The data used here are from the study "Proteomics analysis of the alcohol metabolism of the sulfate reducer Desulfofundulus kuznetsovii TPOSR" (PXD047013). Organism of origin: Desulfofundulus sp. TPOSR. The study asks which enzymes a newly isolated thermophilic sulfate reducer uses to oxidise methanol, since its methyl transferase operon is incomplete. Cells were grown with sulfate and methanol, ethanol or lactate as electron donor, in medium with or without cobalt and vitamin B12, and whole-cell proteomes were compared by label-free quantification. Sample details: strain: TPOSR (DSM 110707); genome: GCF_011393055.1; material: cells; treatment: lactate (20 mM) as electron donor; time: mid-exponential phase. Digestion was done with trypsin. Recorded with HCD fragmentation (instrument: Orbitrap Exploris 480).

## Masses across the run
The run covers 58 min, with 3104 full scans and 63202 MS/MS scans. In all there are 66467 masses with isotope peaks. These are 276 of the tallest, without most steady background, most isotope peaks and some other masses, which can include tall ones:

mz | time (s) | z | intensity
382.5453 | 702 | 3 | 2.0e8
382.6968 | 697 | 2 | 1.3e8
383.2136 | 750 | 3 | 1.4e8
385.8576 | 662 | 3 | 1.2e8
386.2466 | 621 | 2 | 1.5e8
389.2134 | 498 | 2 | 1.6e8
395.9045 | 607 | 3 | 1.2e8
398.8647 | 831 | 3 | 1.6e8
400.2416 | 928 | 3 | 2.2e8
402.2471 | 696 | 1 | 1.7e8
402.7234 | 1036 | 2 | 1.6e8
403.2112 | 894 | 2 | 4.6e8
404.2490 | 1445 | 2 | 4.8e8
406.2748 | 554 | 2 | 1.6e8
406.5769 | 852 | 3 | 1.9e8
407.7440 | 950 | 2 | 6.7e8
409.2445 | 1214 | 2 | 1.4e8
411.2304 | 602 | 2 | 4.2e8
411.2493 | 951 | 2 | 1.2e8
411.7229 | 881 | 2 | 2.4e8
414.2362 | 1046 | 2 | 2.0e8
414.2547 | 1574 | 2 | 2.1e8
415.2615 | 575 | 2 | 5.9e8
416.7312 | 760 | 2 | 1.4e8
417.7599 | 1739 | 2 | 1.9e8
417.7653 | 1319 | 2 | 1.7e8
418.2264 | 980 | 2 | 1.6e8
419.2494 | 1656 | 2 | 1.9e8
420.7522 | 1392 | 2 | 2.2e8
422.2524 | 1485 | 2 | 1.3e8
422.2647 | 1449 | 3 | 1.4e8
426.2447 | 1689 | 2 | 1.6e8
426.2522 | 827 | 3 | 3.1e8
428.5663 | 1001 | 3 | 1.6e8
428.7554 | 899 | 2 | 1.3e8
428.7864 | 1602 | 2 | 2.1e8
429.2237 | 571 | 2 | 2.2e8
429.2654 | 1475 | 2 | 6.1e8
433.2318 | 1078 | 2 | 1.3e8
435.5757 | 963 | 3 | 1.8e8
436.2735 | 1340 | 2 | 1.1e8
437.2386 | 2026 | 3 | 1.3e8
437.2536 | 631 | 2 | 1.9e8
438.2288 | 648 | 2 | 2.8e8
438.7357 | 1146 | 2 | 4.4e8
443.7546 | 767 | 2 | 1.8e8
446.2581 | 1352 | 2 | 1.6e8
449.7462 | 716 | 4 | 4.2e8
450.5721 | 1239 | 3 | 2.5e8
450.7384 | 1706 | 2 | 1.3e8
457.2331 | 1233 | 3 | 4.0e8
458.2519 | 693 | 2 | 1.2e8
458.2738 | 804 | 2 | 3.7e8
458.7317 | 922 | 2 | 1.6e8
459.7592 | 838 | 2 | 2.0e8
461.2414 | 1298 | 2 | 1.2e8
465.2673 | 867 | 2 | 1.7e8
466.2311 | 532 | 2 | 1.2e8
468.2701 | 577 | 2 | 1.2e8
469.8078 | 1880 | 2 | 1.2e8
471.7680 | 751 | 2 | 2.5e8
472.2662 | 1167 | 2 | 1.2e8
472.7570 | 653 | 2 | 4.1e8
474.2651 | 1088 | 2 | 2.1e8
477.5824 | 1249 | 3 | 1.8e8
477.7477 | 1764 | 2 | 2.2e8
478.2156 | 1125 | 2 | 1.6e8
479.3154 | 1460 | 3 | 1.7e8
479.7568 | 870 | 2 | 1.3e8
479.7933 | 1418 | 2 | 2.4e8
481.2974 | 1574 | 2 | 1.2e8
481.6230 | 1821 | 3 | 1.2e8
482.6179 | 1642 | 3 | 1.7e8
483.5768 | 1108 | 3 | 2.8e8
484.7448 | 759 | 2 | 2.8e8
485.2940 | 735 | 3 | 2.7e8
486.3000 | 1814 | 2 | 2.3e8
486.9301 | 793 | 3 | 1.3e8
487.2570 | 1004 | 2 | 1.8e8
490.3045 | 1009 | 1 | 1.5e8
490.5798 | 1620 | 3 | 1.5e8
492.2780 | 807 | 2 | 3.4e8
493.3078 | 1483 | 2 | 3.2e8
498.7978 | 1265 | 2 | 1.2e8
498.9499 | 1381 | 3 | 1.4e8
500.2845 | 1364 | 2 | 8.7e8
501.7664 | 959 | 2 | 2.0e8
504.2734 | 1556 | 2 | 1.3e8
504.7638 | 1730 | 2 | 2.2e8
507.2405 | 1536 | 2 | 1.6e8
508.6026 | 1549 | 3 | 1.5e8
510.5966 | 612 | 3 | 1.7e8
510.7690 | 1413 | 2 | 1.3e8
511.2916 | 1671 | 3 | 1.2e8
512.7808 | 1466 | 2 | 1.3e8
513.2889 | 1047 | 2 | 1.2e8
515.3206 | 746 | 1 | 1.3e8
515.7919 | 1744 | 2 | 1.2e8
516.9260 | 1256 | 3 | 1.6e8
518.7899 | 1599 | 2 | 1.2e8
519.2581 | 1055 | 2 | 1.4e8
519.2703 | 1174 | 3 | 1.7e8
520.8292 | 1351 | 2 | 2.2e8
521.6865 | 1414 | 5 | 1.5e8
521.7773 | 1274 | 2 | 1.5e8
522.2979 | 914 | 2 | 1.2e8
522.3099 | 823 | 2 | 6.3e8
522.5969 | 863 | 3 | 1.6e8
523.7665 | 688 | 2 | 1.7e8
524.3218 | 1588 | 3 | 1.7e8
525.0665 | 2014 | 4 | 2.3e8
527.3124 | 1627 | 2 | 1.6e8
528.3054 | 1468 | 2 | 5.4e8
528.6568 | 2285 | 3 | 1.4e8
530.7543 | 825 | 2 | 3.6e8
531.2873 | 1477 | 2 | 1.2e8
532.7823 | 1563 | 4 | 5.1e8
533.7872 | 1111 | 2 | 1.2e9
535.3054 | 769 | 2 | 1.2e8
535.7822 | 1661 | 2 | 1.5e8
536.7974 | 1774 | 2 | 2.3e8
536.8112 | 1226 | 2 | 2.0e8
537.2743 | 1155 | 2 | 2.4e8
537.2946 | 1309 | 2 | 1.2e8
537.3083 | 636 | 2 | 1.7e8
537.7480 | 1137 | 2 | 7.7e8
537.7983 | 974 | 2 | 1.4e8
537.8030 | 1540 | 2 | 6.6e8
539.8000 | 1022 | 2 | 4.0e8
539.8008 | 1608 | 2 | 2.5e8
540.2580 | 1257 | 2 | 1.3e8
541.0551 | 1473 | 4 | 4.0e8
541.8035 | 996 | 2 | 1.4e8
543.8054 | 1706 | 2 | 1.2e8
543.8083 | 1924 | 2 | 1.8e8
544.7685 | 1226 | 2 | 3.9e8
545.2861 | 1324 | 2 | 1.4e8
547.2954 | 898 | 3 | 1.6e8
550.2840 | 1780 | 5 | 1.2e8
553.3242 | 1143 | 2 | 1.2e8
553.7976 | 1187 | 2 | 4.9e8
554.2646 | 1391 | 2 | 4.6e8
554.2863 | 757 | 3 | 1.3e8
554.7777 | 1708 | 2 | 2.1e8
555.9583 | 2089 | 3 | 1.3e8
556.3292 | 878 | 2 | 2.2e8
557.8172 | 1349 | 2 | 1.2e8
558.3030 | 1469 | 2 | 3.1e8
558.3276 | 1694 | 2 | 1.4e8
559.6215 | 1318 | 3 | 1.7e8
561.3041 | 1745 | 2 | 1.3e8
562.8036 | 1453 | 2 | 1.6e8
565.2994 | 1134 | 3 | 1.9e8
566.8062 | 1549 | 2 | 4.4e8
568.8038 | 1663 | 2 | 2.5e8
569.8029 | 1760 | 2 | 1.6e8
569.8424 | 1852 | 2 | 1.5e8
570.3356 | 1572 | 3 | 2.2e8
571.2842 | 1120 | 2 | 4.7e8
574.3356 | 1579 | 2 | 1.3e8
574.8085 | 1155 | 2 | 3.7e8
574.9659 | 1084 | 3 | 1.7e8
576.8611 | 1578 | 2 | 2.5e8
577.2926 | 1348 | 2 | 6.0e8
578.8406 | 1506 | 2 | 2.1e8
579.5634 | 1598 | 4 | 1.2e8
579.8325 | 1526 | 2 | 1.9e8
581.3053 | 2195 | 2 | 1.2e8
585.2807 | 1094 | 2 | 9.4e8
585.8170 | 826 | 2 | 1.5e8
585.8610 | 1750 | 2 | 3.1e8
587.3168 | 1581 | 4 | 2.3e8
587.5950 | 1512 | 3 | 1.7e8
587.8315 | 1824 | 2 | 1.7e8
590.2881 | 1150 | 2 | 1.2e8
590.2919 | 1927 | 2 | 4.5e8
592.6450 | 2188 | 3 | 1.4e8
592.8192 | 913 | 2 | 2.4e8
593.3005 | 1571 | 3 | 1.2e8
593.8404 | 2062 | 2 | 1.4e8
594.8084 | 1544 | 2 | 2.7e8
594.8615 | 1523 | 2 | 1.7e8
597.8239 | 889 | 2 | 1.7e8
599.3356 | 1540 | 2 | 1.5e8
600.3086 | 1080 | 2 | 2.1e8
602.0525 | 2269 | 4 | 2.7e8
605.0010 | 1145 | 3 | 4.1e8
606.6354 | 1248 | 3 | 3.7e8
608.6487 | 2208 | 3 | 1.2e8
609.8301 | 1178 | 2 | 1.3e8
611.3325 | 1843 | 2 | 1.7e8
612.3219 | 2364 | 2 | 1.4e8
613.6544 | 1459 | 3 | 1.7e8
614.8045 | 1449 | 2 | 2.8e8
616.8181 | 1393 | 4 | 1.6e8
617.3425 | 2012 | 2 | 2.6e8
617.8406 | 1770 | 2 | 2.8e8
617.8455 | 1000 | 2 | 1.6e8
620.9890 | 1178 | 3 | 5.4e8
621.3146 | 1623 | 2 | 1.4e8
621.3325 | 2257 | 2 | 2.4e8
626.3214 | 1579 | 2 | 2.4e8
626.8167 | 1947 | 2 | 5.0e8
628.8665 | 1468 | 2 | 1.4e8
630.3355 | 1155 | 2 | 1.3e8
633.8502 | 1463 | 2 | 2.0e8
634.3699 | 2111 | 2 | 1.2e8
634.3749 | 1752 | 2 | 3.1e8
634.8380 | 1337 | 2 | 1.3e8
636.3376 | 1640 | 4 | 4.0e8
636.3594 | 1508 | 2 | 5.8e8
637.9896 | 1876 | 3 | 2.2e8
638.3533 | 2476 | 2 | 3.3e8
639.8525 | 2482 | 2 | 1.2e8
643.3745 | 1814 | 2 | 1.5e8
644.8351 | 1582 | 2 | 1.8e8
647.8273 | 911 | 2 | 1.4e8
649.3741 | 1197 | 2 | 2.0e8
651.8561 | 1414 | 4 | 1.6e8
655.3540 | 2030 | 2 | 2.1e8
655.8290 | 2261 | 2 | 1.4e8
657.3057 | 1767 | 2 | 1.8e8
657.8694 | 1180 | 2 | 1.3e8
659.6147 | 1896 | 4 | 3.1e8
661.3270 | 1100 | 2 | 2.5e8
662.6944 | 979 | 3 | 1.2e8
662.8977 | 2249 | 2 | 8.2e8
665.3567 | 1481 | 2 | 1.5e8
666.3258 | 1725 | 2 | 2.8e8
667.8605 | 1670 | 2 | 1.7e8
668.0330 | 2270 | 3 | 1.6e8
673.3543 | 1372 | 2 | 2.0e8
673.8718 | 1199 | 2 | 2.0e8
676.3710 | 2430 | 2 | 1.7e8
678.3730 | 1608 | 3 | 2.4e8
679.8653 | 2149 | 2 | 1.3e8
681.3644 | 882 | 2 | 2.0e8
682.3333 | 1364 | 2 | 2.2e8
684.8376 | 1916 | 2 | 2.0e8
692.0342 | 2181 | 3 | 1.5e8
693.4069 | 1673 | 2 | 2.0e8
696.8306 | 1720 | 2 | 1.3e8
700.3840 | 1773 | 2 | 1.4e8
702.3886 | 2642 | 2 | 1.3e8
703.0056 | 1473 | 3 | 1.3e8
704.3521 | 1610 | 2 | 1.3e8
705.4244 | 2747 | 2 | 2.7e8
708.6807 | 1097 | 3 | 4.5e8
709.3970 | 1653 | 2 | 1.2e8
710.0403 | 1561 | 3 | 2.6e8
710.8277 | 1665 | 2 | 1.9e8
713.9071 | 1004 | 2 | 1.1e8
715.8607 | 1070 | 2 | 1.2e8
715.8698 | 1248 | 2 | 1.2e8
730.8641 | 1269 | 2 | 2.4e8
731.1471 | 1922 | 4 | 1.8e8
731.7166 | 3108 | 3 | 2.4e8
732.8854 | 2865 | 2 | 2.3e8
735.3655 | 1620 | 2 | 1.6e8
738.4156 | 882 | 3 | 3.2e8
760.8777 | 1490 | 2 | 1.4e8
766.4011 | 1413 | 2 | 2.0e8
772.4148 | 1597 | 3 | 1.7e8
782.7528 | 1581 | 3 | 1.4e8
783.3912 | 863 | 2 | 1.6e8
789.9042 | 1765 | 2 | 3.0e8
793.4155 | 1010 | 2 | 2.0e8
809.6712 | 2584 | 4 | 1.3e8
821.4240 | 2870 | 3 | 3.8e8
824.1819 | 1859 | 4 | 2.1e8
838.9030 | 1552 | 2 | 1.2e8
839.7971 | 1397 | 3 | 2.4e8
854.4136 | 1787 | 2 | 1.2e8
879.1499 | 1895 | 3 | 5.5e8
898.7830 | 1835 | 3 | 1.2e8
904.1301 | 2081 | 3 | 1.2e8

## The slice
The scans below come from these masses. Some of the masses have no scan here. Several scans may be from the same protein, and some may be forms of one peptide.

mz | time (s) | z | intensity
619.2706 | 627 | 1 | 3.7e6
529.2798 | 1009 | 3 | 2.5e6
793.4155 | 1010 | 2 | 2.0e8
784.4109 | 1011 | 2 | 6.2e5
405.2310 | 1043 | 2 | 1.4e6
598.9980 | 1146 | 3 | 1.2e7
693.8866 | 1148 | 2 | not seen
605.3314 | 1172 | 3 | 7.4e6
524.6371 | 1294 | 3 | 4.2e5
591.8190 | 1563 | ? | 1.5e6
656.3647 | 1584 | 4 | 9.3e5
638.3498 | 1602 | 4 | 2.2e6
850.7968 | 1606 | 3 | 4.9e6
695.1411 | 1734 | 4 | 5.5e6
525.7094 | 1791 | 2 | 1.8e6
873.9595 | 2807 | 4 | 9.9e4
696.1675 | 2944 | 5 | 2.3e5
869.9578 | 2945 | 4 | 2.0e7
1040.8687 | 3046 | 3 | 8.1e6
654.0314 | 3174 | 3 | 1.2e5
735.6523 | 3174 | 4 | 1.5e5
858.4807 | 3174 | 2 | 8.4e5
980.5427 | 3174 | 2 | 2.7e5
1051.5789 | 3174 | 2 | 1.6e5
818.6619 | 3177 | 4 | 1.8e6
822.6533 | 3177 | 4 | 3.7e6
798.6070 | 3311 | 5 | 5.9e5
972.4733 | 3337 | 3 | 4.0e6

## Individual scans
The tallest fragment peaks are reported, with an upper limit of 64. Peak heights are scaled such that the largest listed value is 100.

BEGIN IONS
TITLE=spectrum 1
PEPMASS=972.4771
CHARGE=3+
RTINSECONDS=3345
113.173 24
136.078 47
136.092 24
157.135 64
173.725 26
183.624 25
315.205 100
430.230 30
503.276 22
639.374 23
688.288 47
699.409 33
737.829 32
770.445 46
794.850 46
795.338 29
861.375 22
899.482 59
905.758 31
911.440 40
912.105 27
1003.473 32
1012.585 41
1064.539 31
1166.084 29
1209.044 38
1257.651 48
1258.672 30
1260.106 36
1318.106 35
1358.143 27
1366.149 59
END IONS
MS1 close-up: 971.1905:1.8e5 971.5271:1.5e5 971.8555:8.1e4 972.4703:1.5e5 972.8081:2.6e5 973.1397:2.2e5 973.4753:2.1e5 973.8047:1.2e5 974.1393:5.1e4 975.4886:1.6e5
Top candidate: ALPDGMGFNALTGEYVNMIEAGIVDPAK with a sodium ion in place of a proton (+21.982 Da) (unlocalised)
Posterior probability: 40%
Runners-up: nothing close
Assigned peaks:
- y3, 315.21
- a2, 157.14
- y9, 899.48
- y26++, 1366.15
- y12, 1257.65
- immonium Y, 136.08
- y8, 770.45
- y10, 1012.59
- y24++, 1260.11
- y7, 699.41
- y4, 430.23
- y22++, 1166.08

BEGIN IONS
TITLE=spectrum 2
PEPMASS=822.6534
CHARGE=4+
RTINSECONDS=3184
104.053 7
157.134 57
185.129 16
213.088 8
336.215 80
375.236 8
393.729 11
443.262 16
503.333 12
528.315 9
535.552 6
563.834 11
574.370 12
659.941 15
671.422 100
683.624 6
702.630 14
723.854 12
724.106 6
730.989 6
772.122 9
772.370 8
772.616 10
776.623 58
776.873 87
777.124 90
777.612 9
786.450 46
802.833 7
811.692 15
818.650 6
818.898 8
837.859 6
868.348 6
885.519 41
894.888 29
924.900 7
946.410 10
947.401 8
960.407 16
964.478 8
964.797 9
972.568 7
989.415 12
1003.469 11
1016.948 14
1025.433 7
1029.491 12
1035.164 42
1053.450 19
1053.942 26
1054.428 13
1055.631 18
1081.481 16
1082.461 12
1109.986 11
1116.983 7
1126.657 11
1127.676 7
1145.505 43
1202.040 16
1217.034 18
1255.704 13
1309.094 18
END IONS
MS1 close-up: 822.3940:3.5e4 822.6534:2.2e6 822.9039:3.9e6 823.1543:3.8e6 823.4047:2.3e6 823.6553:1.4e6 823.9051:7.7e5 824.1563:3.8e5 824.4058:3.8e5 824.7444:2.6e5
Top candidate: ALPDGMGFNALTGEYVNMIEAGIVDPAKVTR with a calcium ion in place of two protons (+37.947 Da) (unlocalised)
Posterior probability: 40%
Runners-up: nothing close
Assigned peaks:
- y6, 671.42
- y29++++ 13C2, 777.12
- y29++++ 13C, 776.87
- y6++, 336.22
- y29++++, 776.62
- a2, 157.13
- y7, 786.45
- y29+++, 1035.16
- y8, 885.52
- y10, 1055.63
- y8++, 443.26
- b2, 185.13
- y12, 1255.70
- y4, 503.33
- y5, 574.37
- y11, 1126.66
- y7++, 393.73
- y11++, 563.83
- y10++, 528.32
- y3, 375.24
- int. PD, 213.09
- immonium M, 104.05

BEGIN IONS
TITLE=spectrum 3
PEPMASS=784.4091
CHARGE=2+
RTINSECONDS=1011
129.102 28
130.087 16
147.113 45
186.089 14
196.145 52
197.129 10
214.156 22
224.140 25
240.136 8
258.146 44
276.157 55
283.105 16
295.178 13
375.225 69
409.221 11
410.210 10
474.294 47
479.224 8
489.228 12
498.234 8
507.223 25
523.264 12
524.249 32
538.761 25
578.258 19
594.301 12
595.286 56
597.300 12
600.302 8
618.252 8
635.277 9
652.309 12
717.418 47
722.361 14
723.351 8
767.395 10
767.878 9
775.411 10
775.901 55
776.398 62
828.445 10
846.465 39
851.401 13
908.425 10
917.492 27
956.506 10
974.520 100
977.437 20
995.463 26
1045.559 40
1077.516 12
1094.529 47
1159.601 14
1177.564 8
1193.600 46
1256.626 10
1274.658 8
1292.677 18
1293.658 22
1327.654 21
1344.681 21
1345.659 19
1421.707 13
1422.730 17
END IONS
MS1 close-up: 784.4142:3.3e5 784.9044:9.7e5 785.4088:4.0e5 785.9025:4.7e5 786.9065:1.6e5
Top candidate: no reliable match

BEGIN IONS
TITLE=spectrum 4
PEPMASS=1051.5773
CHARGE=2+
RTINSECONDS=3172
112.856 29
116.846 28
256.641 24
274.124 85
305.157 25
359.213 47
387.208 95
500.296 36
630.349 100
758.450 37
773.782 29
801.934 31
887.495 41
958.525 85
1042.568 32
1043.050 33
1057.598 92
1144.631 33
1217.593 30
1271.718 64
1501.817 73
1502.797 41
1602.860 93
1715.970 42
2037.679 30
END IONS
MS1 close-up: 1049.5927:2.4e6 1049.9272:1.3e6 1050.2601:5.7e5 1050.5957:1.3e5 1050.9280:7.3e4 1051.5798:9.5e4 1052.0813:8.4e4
Top candidate: AAMILTTETLVAEKPEKEK
Posterior probability: 99%
Runners-up: nothing close
Assigned peaks:
- y5, 630.35
- b4, 387.21
- y14, 1602.86
- y9, 1057.60
- b3, 274.12
- y8, 958.53
- y13, 1501.82
- y11, 1271.72
- a4, 359.21
- y15, 1715.97
- y7, 887.50
- y6, 758.45
- b5, 500.30
- prec-NH3++, 1043.05
- b11, 1144.63
- prec-H2O++, 1042.57
- y14++, 801.93

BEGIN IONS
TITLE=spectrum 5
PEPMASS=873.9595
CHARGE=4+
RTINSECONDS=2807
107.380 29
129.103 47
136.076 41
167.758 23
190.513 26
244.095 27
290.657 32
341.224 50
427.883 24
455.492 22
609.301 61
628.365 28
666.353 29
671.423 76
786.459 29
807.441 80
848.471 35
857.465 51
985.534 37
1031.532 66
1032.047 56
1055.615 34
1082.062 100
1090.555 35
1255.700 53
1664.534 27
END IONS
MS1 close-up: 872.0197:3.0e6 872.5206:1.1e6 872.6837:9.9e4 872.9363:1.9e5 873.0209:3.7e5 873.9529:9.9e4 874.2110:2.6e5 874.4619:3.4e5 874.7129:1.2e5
Top candidate: VKALPDGM[Oxidation]GFNALTGEYVNMIEAGIVDPAKVTR
Posterior probability: 90%
Runners-up: nothing close
Assigned peaks:
- y20++, 1082.06
- y15++, 807.44
- y6, 671.42
- y19++, 1031.53
- b12++, 609.30
- y12, 1255.70
- immonium Y, 136.08
- y16-NH3++, 848.47
- y10, 1055.62
- y7, 786.46
- y12++, 628.37

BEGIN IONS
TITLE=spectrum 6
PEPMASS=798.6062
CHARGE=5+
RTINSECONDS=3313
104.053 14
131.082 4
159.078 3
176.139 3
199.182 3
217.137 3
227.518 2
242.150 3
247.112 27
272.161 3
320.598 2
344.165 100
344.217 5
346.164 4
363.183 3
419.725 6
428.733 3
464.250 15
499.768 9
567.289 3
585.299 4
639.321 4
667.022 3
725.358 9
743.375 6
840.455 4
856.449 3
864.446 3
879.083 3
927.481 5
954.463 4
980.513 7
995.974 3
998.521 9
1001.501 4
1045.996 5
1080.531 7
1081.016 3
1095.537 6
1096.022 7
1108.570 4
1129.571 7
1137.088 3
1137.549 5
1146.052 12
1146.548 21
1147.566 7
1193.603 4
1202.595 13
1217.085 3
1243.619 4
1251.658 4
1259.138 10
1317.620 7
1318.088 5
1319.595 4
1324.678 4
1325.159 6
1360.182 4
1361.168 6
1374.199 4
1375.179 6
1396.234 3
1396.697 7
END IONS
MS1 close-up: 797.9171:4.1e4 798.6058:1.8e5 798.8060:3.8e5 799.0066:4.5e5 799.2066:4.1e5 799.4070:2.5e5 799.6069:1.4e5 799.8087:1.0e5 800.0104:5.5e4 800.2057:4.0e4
Top candidate: SALQNAASIAAMILTTETLVAEKPEKEKDTGMGGGMPPM
Posterior probability: 90%
Runners-up: nothing close
Assigned peaks:
- y3, 344.17
- y2, 247.11
- immonium M, 104.05
- b8-H2O, 725.36
- b11, 998.52
- y25++, 1317.62
- b12, 1129.57
- b28+++, 980.51
- b8, 743.38
- b10, 927.48
- b6, 585.30
- a2, 131.08
- b7-NH3, 639.32
- b2, 159.08
- b6-H2O, 567.29
- b9, 856.45
- int. LQ, 242.15
- b3, 272.16

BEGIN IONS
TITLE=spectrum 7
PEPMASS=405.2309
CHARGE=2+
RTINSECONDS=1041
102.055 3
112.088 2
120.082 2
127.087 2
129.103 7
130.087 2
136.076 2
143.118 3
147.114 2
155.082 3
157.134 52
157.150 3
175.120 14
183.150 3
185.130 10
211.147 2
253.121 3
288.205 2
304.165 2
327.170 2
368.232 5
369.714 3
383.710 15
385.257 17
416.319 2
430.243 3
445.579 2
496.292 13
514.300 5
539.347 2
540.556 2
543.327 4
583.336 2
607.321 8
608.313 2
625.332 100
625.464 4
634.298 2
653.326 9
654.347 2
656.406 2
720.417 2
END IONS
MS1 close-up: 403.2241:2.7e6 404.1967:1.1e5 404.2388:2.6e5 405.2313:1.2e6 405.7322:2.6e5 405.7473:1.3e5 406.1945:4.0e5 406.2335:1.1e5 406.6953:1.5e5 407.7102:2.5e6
Top candidate: ALE[Dehydrated]EPLR
Posterior probability: 75%
Runners-up: ALEE[Dehydrated]PLR (confidence 15%)
Assigned peaks for the leading candidate:
- y5, 625.33
- a2, 157.13
- y3, 385.26
- y1, 175.12
- y4-H2O, 496.29
- b2, 185.13
- y5-H2O, 607.32
- y3-NH3, 368.23
- y4, 514.30
- immonium E, 102.06
- int. PL-CO, 183.15
- y6++, 369.71
- y5-H2O++, 304.17
- y2, 288.21
- immonium R-NH3, 112.09
- int. PL, 211.15

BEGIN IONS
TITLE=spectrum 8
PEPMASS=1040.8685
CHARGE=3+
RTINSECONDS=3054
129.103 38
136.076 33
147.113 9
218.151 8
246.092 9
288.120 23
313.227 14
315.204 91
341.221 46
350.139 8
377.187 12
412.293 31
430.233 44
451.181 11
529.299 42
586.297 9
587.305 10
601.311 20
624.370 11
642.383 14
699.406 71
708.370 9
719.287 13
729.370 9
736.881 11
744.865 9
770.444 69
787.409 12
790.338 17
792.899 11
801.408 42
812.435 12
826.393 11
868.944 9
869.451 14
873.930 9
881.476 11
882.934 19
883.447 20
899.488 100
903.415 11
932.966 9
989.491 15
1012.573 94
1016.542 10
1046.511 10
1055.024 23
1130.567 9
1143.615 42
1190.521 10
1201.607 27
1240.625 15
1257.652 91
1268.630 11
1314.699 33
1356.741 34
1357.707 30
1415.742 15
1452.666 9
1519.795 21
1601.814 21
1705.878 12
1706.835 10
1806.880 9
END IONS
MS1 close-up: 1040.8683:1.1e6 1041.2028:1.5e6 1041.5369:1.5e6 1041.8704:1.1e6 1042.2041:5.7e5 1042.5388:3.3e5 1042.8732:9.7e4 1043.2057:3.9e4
Top candidate: VKALPDGMGFNALTGEYVNMIEAGIVDPAK
Posterior probability: 99%
Runners-up: nothing close
Assigned peaks:
- y9, 899.49
- y10, 1012.57
- y3, 315.20
- y12, 1257.65
- y7, 699.41
- y8, 770.44
- int. AGIV, 341.22
- y4, 430.23
- b16++, 801.41
- y11, 1143.62
- y5, 529.30
- y1-H2O, 129.10
- y13, 1356.74
- b13, 1314.70
- immonium Y, 136.08
- b4, 412.29
- b12, 1201.61
- int. TGE, 288.12
- b20++, 1055.02
- y14, 1519.80
- b16, 1601.81
- b12++, 601.31
- b17++, 882.93
- b19++, 989.49
- y12-NH3, 1240.63
- b14, 1415.74
- y6, 642.38
- int. KAL, 313.23
- b9, 869.45
- b8, 812.44
- y16, 1705.88
- int. YVN, 377.19
- int. TGEY, 451.18
- b6, 624.37
- y9-H2O, 881.48
- b16-NH3++, 792.90
- b15++, 736.88
- b10, 1016.54
- b20-NH3++, 1046.51
- b14++, 708.37
- b11, 1130.57
- y17, 1806.88
- int. NM, 246.09
- b17-H2O++, 873.93
- y1, 147.11
- int. GEY, 350.14
- y2, 218.15

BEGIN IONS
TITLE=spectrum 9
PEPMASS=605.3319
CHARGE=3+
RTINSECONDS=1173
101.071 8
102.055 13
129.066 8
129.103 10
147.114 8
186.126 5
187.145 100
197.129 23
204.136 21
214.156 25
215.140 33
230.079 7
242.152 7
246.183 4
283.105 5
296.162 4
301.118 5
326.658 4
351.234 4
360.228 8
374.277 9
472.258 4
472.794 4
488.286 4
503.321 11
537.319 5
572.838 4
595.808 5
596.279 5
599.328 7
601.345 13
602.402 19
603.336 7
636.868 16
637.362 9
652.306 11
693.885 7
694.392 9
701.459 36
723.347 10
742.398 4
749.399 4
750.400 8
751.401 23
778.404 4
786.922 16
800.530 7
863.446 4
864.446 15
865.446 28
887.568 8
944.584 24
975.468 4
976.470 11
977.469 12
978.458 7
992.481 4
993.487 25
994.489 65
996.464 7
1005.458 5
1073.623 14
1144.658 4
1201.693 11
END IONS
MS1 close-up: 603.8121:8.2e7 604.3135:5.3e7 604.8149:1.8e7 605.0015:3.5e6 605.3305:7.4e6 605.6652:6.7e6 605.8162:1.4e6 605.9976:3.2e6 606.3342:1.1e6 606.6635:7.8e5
Top candidate: QIAN[Deamidated]NAGAEGSVVVEKVK
Posterior probability: 80%
Runners-up: QIANN[Deamidated]AGAEGSVVVEKVK (confidence 20%)
Assigned peaks for the leading candidate:
- y6, 701.46
- a2, 214.16
- y9, 944.58
- y15++, 751.40
- y16++, 786.92
- y13++, 636.87
- y10, 1073.62
- y12++, 601.35
- immonium E, 102.06
- y4, 503.32
- b7-H2O, 652.31
- y12, 1201.69
- y1-H2O, 129.10
- b8-H2O, 723.35
- y14++ 13C, 694.39
- y3, 374.28
- a1, 101.07
- y8, 887.57
- y1, 147.11
- prec-H2O+++, 599.33
- b2, 242.15
- y7, 800.53
- y14++, 693.89
- int. AN[Deamidated]N, 301.12
- b6-NH3, 596.28
- y10++, 537.32
- b3-NH3, 296.16
- y11, 1144.66
- y6++, 351.23
- y9++, 472.79
- y15-H2O++, 742.40
- y2, 246.18
- y11++, 572.84
- y16-NH3++, 778.40

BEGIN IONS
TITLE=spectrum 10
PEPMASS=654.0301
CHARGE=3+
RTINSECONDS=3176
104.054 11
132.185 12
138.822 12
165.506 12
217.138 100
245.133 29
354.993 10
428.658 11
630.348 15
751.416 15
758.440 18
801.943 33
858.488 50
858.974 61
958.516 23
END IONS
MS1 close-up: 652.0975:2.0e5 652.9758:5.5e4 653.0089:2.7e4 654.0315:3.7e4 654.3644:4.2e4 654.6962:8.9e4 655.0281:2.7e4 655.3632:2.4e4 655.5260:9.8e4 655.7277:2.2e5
Relative to scan 4, this peptide measures about 142.07 Da lighter. The two peak together, so the shorter may have broken off the longer in the ion source. The peaks in common include scan 4's y5, y6, y8 and y14++. Shifted by that mass: that scan's b4 to 245.13 (b2 here).
Top candidate: MILTTETLVAEKPEKEK
Posterior probability: 90%
Runners-up: nothing close
Assigned peaks:
- a2, 217.14
- y15++, 858.49
- y14++, 801.94
- b2, 245.13
- y8, 958.52
- y6, 758.44
- y13++, 751.42
- y5, 630.35
- immonium M, 104.05

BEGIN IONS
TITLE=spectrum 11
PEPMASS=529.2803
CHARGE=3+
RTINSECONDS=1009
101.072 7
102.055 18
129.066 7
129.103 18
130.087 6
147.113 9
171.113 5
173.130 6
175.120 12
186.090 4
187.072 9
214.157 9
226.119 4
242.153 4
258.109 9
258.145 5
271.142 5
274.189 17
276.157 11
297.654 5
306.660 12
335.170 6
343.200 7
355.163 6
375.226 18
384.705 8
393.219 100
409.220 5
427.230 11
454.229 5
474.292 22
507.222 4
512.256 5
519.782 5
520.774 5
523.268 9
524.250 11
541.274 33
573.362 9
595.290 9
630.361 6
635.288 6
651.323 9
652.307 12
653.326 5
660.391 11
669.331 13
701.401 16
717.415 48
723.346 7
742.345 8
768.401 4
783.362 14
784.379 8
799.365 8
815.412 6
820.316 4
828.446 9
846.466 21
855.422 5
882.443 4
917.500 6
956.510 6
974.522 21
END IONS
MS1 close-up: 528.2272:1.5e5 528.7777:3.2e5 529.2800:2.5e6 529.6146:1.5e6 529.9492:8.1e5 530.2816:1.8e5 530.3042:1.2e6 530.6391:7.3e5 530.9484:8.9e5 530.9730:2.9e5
Top candidate: QIANNAGAEGSVVVEK
Posterior probability: 99%
Runners-up: nothing close
Assigned peaks:
- y7, 717.42
- b5, 541.27
- y4, 474.29
- y8, 846.47
- y10, 974.52
- y3, 375.23
- y1-H2O, 129.10
- immonium E, 102.06
- b7, 669.33
- b7-NH3, 652.31
- b4, 427.23
- y6, 660.39
- b5-NH3, 524.25
- y2, 276.16
- int. GAE, 258.11
- y8-H2O, 828.45
- int. EG, 187.07
- b7-H2O, 651.32
- prec-H2O+++, 523.27
- a2, 214.16
- y5, 573.36
- b6-NH3, 595.29
- y1, 147.11
- b8-NH3, 723.35
- a1, 101.07
- int. AG, 129.07
- int. GSVV, 343.20
- y9, 917.50
- y10-H2O, 956.51
- y1-NH3, 130.09
- y2-H2O, 258.15
- b4-H2O, 409.22
- int. AN, 186.09
- b2, 242.15

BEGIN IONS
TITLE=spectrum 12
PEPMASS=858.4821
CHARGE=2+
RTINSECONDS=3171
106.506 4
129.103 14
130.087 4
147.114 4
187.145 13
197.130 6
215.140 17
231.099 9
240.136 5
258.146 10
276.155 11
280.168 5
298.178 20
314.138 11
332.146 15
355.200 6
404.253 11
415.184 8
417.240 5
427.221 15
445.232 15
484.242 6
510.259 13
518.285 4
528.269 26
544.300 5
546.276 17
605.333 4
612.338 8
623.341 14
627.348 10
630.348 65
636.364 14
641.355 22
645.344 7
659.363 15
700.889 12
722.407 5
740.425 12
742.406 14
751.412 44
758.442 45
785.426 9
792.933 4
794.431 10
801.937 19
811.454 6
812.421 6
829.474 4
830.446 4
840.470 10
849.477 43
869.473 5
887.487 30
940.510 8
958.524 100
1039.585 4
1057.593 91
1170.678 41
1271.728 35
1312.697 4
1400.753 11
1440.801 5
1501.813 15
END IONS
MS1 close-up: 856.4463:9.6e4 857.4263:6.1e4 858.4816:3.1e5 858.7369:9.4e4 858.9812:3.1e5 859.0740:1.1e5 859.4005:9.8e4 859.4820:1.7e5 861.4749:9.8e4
Compared with scan 10, this peptide measures about 244.12 Da lighter. The two peak together, so the shorter may have broken off the longer in the ion source. Shared peaks include scan 10's y5, y13++ and y14++.
Top candidate: LTTETLVAEKPEKEK
Posterior probability: 99%
Runners-up: nothing close
Assigned peaks:
- y9, 1057.59
- y5, 630.35
- y13++, 751.41
- prec-H2O++, 849.48
- y10, 1170.68
- y11, 1271.73
- y7, 887.49
- b5-H2O, 528.27
- b6-H2O, 641.36
- b3-H2O, 298.18
- y14++, 801.94
- b5, 546.28
- b2, 215.14
- int. TTE, 332.15
- b6, 659.36
- y13, 1501.81
- b4, 445.23
- b4-H2O, 427.22
- y11++, 636.36
- y1-H2O, 129.10
- y13-H2O++, 742.41
- a2, 187.15
- y12++, 700.89
- b7-H2O, 740.43
- y3, 404.25
- int. TTE-H2O, 314.14
- y2, 276.16
- y2-H2O, 258.15
- int. TE, 231.10
- b14++, 785.43
- y5-H2O, 612.34
- b9-H2O, 940.51
- int. EKP, 355.20
- int. EKPE, 484.24
- b8-H2O, 811.45
- b2-H2O, 197.13
- y7-H2O, 869.47
- b13, 1440.80
- a5, 518.29
- b8, 829.47
- y1-NH3, 130.09
- y14-H2O++, 792.93
- y1, 147.11
- b12, 1312.70
- y9-H2O, 1039.59

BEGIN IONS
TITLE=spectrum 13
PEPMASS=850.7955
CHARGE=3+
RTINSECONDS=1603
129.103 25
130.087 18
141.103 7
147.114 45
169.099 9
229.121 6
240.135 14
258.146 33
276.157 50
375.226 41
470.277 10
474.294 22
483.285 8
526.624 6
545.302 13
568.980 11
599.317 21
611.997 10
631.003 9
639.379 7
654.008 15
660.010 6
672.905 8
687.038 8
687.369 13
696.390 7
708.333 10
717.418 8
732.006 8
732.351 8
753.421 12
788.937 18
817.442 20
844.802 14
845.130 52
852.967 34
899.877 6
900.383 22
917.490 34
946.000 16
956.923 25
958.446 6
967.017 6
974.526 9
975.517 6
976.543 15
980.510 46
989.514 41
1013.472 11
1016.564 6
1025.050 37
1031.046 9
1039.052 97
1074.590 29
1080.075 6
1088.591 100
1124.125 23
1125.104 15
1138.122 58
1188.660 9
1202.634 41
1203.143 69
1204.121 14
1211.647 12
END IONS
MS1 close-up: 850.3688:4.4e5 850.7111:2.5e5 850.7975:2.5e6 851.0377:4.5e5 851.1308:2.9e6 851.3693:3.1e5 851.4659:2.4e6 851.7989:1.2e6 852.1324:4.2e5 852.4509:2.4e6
Compared with scan 11, this peptide measures about 964.55 Da heavier. The peaks in common include scan 11's y1, y2, y3, y4, y7, y9 and y10.
Top candidate: RALEEPLRQIANNAGAEGSVVVEK
Posterior probability: 99%
Runners-up: nothing close
Assigned peaks:
- b21++, 1088.59
- b20++, 1039.05
- b23++ 13C, 1203.14
- b22++, 1138.12
- prec-NH3+++, 845.13
- y2, 276.16
- b19-H2O++, 980.51
- y1, 147.11
- b19++, 989.51
- b23++, 1202.63
- y3, 375.23
- y9, 917.49
- b16++, 852.97
- y2-H2O, 258.15
- y1-H2O, 129.10
- y4, 474.29
- b5, 599.32
- b15++, 817.44
- b14++, 788.94
- y1-NH3, 130.09
- b18++, 946.00
- y19++, 976.54
- prec-H2O+++, 844.80
- b13++, 753.42
- b4, 470.28
- y23-H2O++, 1188.66
- y10, 974.53
- y7, 717.42
- b8++, 483.29
- b11++, 639.38
- b12++, 696.39
- b21-NH3++, 1080.08
- int. VE, 229.12

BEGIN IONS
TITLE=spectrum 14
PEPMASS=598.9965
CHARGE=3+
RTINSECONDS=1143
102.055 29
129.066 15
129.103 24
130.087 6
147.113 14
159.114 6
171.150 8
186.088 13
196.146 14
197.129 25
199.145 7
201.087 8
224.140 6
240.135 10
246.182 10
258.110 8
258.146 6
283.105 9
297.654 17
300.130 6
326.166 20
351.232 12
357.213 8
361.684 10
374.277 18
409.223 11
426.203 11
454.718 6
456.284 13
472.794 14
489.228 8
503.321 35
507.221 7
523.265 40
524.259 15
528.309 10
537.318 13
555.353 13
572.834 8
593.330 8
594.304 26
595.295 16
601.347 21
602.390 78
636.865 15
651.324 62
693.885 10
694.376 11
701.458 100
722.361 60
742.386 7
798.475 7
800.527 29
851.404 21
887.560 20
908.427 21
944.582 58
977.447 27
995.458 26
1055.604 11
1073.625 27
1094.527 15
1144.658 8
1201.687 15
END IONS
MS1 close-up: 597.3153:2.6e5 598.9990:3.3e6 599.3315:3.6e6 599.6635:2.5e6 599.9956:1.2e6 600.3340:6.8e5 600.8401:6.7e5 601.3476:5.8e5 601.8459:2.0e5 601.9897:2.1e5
Top candidate: unknown

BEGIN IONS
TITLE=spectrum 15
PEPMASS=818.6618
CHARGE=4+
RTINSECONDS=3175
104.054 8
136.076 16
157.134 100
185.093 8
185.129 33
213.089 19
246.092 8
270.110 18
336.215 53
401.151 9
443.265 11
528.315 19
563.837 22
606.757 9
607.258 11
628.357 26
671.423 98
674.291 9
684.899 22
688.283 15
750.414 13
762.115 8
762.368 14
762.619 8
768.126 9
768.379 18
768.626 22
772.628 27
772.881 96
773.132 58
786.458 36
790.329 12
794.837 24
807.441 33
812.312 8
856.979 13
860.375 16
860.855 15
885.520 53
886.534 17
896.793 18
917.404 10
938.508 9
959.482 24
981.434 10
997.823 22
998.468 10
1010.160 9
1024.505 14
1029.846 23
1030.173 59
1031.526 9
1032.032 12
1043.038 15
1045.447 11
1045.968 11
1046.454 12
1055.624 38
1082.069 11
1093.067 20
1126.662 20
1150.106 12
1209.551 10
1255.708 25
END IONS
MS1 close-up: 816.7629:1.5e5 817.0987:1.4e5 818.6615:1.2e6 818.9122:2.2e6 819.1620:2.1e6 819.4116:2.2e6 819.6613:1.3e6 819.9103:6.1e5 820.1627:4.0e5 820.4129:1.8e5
Relative to scan 5, this peptide measures about 221.19 Da lighter. Shared peaks include that scan's y6, y7, y10, y12, y12++, y15++ and y20++.
Top candidate: ALPDGMGFNALTGEYVNMIEAGIVDPAKVTR + a sodium ion in place of a proton (+21.982 Da) (site open)
Posterior probability: 90%
Runners-up: nothing close
Assigned peaks:
- a2, 157.13
- y6, 671.42
- y29+++ 13C, 1030.17
- y8, 885.52
- y6++, 336.22
- y10, 1055.62
- y7, 786.46
- b2, 185.13
- y15++, 807.44
- y29++++, 772.63
- y12++, 628.36
- y12, 1255.71
- y29+++, 1029.85
- y13++, 684.90
- y11++, 563.84
- y11, 1126.66
- y10++, 528.32
- int. DP, 213.09
- immonium Y, 136.08
- y14++, 750.41
- y16++, 856.98
- y20++, 1082.07
- y8++, 443.27
- b6, 607.26
- y17++, 938.51
- immonium M, 104.05
- int. DP-CO, 185.09
- int. NM, 246.09

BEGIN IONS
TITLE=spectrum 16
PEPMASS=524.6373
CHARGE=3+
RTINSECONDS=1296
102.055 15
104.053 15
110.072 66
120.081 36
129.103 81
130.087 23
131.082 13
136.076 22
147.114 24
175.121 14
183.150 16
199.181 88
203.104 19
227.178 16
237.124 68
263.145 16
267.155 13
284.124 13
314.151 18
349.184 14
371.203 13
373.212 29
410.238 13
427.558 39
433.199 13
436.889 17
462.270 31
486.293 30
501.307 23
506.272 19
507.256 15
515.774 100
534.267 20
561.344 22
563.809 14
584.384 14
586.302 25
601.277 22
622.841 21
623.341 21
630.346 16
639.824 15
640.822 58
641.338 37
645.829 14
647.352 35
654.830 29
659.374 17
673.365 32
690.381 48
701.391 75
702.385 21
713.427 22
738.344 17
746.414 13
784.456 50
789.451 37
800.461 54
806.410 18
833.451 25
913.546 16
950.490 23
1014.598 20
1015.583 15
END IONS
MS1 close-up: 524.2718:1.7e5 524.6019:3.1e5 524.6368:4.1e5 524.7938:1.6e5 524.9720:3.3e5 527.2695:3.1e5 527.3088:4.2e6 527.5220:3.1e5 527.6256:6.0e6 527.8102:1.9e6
Top candidate: ILTTETLVAEKPEK
Posterior probability: 99%
Runners-up: nothing close
Assigned peaks:
- a2, 199.18
- y1-H2O, 129.10
- y6, 701.39
- y7, 800.46
- y12++, 673.37
- y3, 373.21
- y1, 147.11
- y4, 501.31
- y1-NH3, 130.09
- y11++ 13C, 623.34
- y11++, 622.84
- y9, 1014.60
- b6, 659.37
- y8, 913.55
- b2, 227.18
- y5, 630.35
- immonium E, 102.06
- y10-NH3++, 563.81
- int. TTET, 433.20

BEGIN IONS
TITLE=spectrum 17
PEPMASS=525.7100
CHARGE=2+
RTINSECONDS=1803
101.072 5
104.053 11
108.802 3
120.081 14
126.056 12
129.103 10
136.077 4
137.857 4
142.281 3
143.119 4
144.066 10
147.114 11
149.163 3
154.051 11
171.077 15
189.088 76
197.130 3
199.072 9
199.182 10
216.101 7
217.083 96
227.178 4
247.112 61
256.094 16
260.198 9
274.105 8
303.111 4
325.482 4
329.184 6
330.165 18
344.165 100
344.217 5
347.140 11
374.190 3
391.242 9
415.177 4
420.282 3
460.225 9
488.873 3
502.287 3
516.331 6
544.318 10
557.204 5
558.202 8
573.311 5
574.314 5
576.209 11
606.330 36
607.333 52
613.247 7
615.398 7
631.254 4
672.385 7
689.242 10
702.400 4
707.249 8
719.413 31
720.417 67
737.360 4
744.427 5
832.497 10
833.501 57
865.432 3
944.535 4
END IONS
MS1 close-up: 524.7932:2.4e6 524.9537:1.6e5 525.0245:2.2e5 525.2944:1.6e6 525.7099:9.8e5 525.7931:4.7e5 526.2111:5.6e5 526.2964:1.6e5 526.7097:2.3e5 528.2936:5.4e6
Top candidate: DTGMGGGMPPM
Posterior probability: 99%
Runners-up: nothing close
Assigned peaks:
- y3, 344.17
- b2, 217.08
- a2, 189.09
- y2, 247.11
- b3-H2O, 256.09
- b7, 576.21
- int. TGMG, 347.14
- immonium M, 104.05
- b8-H2O, 689.24
- b2-H2O, 199.07
- b3, 274.11
- b8, 707.25
- b7-H2O, 558.20
- int. GMGG, 303.11

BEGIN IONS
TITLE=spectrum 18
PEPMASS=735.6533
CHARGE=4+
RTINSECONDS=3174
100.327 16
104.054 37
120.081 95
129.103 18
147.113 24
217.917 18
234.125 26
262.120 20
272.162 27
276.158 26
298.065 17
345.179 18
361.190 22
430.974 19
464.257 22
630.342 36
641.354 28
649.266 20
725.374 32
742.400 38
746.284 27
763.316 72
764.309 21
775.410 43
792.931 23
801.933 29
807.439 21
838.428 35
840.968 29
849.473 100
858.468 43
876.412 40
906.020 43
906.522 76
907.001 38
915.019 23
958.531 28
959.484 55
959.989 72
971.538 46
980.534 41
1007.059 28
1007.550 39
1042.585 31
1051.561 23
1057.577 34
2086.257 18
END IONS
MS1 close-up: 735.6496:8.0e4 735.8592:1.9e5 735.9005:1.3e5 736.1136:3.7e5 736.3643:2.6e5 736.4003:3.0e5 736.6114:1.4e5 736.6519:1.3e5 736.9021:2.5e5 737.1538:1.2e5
Top candidate: no peptide assigned

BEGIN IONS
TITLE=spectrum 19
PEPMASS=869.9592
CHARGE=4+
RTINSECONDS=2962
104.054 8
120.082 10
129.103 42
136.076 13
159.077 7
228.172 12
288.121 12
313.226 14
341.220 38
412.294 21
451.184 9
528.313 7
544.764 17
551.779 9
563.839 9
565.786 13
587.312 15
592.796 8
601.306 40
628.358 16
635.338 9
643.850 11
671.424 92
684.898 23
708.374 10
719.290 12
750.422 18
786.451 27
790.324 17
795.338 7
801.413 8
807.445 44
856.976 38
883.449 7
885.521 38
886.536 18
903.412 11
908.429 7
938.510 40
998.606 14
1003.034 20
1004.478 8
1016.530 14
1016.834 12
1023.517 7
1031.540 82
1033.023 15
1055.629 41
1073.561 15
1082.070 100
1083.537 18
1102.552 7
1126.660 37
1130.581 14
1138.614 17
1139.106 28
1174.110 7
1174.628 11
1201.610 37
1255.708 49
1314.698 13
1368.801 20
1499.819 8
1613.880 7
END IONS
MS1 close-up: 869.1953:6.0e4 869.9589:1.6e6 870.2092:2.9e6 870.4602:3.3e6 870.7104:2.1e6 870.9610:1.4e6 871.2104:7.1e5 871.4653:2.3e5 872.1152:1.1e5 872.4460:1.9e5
Relative to scan 5, this peptide measures about 16.00 Da lighter. Recurring here: that scan's y6, y7, y10, y12, y12++, y15++, y19++ and y20++. Moved by the same mass, divided by the ion's charge: scan 5's b12++ to 601.31.
Top candidate: VKALPDGMGFNALTGEYVNMIEAGIVDPAKVTR
Posterior probability: 99%
Runners-up: nothing close
Assigned peaks:
- y20++, 1082.07
- y6, 671.42
- y19++, 1031.54
- y12, 1255.71
- y15++, 807.45
- y10, 1055.63
- b12++, 601.31
- y17++, 938.51
- int. AGIV, 341.22
- y8, 885.52
- y16++, 856.98
- y11, 1126.66
- b12, 1201.61
- y21++ 13C, 1139.11
- y7, 786.45
- y13++, 684.90
- b4, 412.29
- y13, 1368.80
- y18++, 1003.03
- y14++, 750.42
- y21++, 1138.61
- y12++, 628.36
- y20-NH3++, 1073.56
- int. KAL, 313.23
- b11, 1130.58
- y9, 998.61
- b10, 1016.53
- b11++, 565.79
- immonium Y, 136.08
- b13, 1314.70
- b2, 228.17
- int. TGE, 288.12
- b14++, 708.37
- immonium F, 120.08
- y11++, 563.84
- int. TGEY, 451.18
- b16++, 801.41
- y14, 1499.82
- immonium M, 104.05
- b12-NH3++, 592.80
- y15, 1613.88
- b21-H2O++, 1102.55
- int. TG, 159.08
- y10++, 528.31

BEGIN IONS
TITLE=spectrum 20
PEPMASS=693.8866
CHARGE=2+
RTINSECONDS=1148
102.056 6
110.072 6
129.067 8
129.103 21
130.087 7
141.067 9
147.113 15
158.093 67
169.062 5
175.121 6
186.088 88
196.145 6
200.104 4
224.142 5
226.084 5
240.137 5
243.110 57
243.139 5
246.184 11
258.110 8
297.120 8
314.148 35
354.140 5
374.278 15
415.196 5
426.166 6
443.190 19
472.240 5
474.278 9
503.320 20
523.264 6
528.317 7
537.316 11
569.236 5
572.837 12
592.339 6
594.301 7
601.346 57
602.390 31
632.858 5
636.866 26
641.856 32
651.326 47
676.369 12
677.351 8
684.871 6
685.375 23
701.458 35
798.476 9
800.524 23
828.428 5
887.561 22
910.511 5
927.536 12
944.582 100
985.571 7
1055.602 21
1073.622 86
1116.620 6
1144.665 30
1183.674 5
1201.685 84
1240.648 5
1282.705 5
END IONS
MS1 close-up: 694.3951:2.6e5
Top candidate: NAGAEGSVVVEKVK
Posterior probability: 99%
Runners-up: nothing close
Assigned peaks:
- y9, 944.58
- b2, 186.09
- y10, 1073.62
- y12, 1201.69
- a2, 158.09
- b3, 243.11
- y12++, 601.35
- b4, 314.15
- y6, 701.46
- y5, 602.39
- y11, 1144.67
- y13++, 636.87
- prec-NH3++, 685.38
- y7, 800.52
- y8, 887.56
- y1-H2O, 129.10
- y4, 503.32
- b5, 443.19
- y3, 374.28
- y1, 147.11
- y11++, 572.84
- y2, 246.18
- y10++, 537.32
- int. AG, 129.07
- b4-NH3, 297.12
- int. GAE, 258.11
- y10-H2O++, 528.32
- y1-NH3, 130.09
- y12-H2O++, 592.34
- immonium E, 102.06
- b5-NH3, 426.17
- b7-H2O, 569.24
- b2-NH3, 169.06
- b3-NH3, 226.08
- b13, 1240.65
- a5, 415.20
- y12-H2O, 1183.67
- int. AGA, 200.10

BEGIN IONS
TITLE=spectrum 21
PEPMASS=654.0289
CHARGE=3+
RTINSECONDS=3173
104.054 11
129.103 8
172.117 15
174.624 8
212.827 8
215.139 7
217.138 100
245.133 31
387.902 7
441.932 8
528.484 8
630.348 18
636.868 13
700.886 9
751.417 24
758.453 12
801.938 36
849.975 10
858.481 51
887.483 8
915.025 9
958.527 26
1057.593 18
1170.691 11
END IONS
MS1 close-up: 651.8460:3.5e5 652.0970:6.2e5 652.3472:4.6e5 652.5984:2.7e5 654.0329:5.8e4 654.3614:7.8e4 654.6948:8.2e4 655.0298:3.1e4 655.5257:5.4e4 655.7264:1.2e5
The same precursor as scan 10 and at about the same time. Shared peaks include that scan's b2, y5, y6, y8, y13++, y14++ and y15++.
Top candidate: MILTTETLVAEKPEKEK
Posterior probability: 99%
Runners-up: nothing close
Assigned peaks:
- a2, 217.14
- y15++, 858.48
- y14++, 801.94
- b2, 245.13
- y8, 958.53
- y13++, 751.42
- y9, 1057.59
- y5, 630.35
- y6, 758.45
- immonium M, 104.05
- y10, 1170.69
- y15-NH3++, 849.98
- y12++, 700.89
- y16++, 915.03
- y1-H2O, 129.10
- y7, 887.48
- int. LT, 215.14

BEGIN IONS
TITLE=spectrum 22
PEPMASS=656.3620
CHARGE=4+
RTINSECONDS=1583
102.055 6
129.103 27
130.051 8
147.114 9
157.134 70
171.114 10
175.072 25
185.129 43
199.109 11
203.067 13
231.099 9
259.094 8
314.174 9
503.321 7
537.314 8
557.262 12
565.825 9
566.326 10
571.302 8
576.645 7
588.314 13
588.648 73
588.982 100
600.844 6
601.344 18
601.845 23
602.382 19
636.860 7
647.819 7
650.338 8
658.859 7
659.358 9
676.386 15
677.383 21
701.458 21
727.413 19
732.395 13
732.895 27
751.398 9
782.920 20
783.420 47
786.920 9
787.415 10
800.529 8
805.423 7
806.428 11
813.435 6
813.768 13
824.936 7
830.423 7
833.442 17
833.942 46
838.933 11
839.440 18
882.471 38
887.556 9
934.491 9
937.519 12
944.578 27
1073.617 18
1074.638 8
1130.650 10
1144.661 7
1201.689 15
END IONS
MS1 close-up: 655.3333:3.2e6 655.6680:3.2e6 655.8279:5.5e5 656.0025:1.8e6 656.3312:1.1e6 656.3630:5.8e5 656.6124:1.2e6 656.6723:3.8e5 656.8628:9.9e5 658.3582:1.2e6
Against scan 20, the neutral mass is about 1235.66 Da heavier. Shared peaks include scan 20's y8, y9, y10, y10++, y11, y12, y12++ and y13++.
Top candidate: ALEEPLRQIAN[Deamidated]NAGAEGSVVVEKVK
Posterior probability: 55%
Runners-up: ALEEPLRQIANN[Deamidated]AGAEGSVVVEKVK (confidence 45%)
Assigned peaks for the leading candidate:
- a2, 157.13
- b2, 185.13
- y1-H2O, 129.10
- y9, 944.58
- y12++ 13C, 601.85
- y6, 701.46
- y5, 602.38
- y21+++, 727.41
- y12++, 601.34
- y10, 1073.62
- y12, 1201.69
- y23+++ 13C, 813.77
- b8, 937.52
- y16++ 13C, 787.42
- y8, 887.56
- y16++, 786.92
- y1, 147.11
- y15++, 751.40
- b3, 314.17
- y7, 800.53
- y10++, 537.31
- y4, 503.32
- y11, 1144.66
- y13++, 636.86
- y23+++, 813.44
- immonium E, 102.06

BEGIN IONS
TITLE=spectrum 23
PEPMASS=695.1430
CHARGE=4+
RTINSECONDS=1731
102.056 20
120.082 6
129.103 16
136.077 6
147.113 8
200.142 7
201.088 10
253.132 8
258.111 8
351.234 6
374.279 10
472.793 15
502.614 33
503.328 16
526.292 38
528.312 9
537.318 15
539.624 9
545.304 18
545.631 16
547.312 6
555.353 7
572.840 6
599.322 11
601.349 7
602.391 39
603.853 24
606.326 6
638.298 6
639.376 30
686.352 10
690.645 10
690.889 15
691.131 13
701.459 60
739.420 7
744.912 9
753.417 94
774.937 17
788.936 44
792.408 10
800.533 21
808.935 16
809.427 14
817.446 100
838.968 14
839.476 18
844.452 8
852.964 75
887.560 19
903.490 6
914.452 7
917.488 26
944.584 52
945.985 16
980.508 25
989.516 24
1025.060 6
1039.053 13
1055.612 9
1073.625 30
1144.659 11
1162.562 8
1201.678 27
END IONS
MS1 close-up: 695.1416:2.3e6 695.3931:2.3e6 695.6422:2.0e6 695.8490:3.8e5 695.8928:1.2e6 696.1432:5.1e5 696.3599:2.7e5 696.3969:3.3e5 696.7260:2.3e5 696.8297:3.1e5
Relative to scan 13, the neutral mass is about 227.18 Da heavier. The peaks in common include that scan's b11++, b13++, b14++, b15++, b16++, b19++, b20++ and y1. Moved by the same mass: that scan's y2 to 503.33 (y4 here), y3 to 602.39 (y5 here), y4 to 701.46 (y6 here), y7 to 944.58 (y9 here), y9 to 1144.66 (y11 here).
Top candidate: RALEEPLRQIANNAGAEGSVVVEKVK
Posterior probability: 99%
Runners-up: nothing close
Assigned peaks:
- b15++, 817.45
- b13++, 753.42
- b16++, 852.96
- y6, 701.46
- y9, 944.58
- b14++, 788.94
- y5, 602.39
- b14+++, 526.29
- b13+++, 502.61
- y10, 1073.63
- b11++, 639.38
- y12, 1201.68
- b17++, 917.49
- b19-H2O++, 980.51
- b10++, 603.85
- b19++, 989.52
- y7, 800.53
- immonium E, 102.06
- y8, 887.56
- b15+++, 545.30
- b15-NH3++, 808.94
- y4, 503.33
- y1-H2O, 129.10
- prec-NH3++++, 690.89
- y10++, 537.32
- y9++, 472.79
- b20++, 1039.05
- y11, 1144.66
- b5, 599.32
- prec-H2O++++, 690.65
- int. AE, 201.09
- y3, 374.28
- y10-H2O++, 528.31
- b13-NH3++, 744.91
- y10-H2O, 1055.61
- y1, 147.11
- b16-NH3++, 844.45
- int. GAE, 258.11
- y12++, 601.35
- y6++, 351.23
- b9++, 547.31
- y11++, 572.84

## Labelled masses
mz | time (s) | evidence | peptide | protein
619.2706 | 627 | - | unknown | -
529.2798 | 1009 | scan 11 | QIANNAGAEGSVVVEK | groEL
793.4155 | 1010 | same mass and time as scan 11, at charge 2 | QIANNAGAEGSVVVEK | groEL
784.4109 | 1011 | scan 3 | unknown | -
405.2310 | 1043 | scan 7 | ALE[Dehydrated]EPLR (site uncertain) | groEL
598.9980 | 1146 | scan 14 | unknown | -
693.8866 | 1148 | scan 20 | NAGAEGSVVVEKVK | groEL
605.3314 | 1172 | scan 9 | QIAN[Deamidated]NAGAEGSVVVEKVK (site uncertain) | groEL
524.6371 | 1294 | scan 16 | ILTTETLVAEKPEK | groEL
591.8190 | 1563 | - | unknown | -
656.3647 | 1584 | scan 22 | ALEEPLRQIAN[Deamidated]NAGAEGSVVVEKVK (site uncertain) | groEL
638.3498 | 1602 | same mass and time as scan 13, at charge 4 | RALEEPLRQIANNAGAEGSVVVEK | groEL
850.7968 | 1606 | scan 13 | RALEEPLRQIANNAGAEGSVVVEK | groEL
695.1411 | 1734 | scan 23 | RALEEPLRQIANNAGAEGSVVVEKVK | groEL
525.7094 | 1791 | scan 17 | DTGMGGGMPPM | groEL
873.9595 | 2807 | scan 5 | VKALPDGM[Oxidation]GFNALTGEYVNMIEAGIVDPAKVTR | groEL
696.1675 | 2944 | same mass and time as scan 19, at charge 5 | VKALPDGMGFNALTGEYVNMIEAGIVDPAKVTR | groEL
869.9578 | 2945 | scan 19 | VKALPDGMGFNALTGEYVNMIEAGIVDPAKVTR | groEL
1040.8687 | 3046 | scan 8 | VKALPDGMGFNALTGEYVNMIEAGIVDPAK | groEL
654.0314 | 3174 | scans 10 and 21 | MILTTETLVAEKPEKEK | groEL
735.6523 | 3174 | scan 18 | unknown | -
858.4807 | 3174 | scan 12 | LTTETLVAEKPEKEK | groEL
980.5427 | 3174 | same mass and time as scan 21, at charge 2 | MILTTETLVAEKPEKEK | groEL
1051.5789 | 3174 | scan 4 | AAMILTTETLVAEKPEKEK | groEL
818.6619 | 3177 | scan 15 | ALPDGMGFNALTGEYVNMIEAGIVDPAKVTR and a sodium ion in place of a proton (+21.982 Da), position not fixed by the fragments | groEL
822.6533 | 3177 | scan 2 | ALPDGMGFNALTGEYVNMIEAGIVDPAKVTR plus a calcium ion in place of two protons (+37.947 Da), site not determined (only a guess) | groEL, if the peptide is right
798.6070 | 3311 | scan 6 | SALQNAASIAAMILTTETLVAEKPEKEKDTGMGGGMPPM | groEL
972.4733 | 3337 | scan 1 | ALPDGMGFNALTGEYVNMIEAGIVDPAK, carrying a sodium ion in place of a proton (+21.982 Da) at an undetermined site (only a guess) | groEL, if the peptide is right

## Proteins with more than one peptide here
- Scans 4, 5, 6, 7, 8, 9, 10, 11, 12, 13, 15, 16, 17, 19, 20, 21, 22 and 23: 16 peptides of Chaperonin GroEL (groEL, A0A1M6E6S5, Desulfofundulus thermosubterraneus). These scans cover residues 444-539 of its 539 residues. Scans 1 and 2 may belong here too.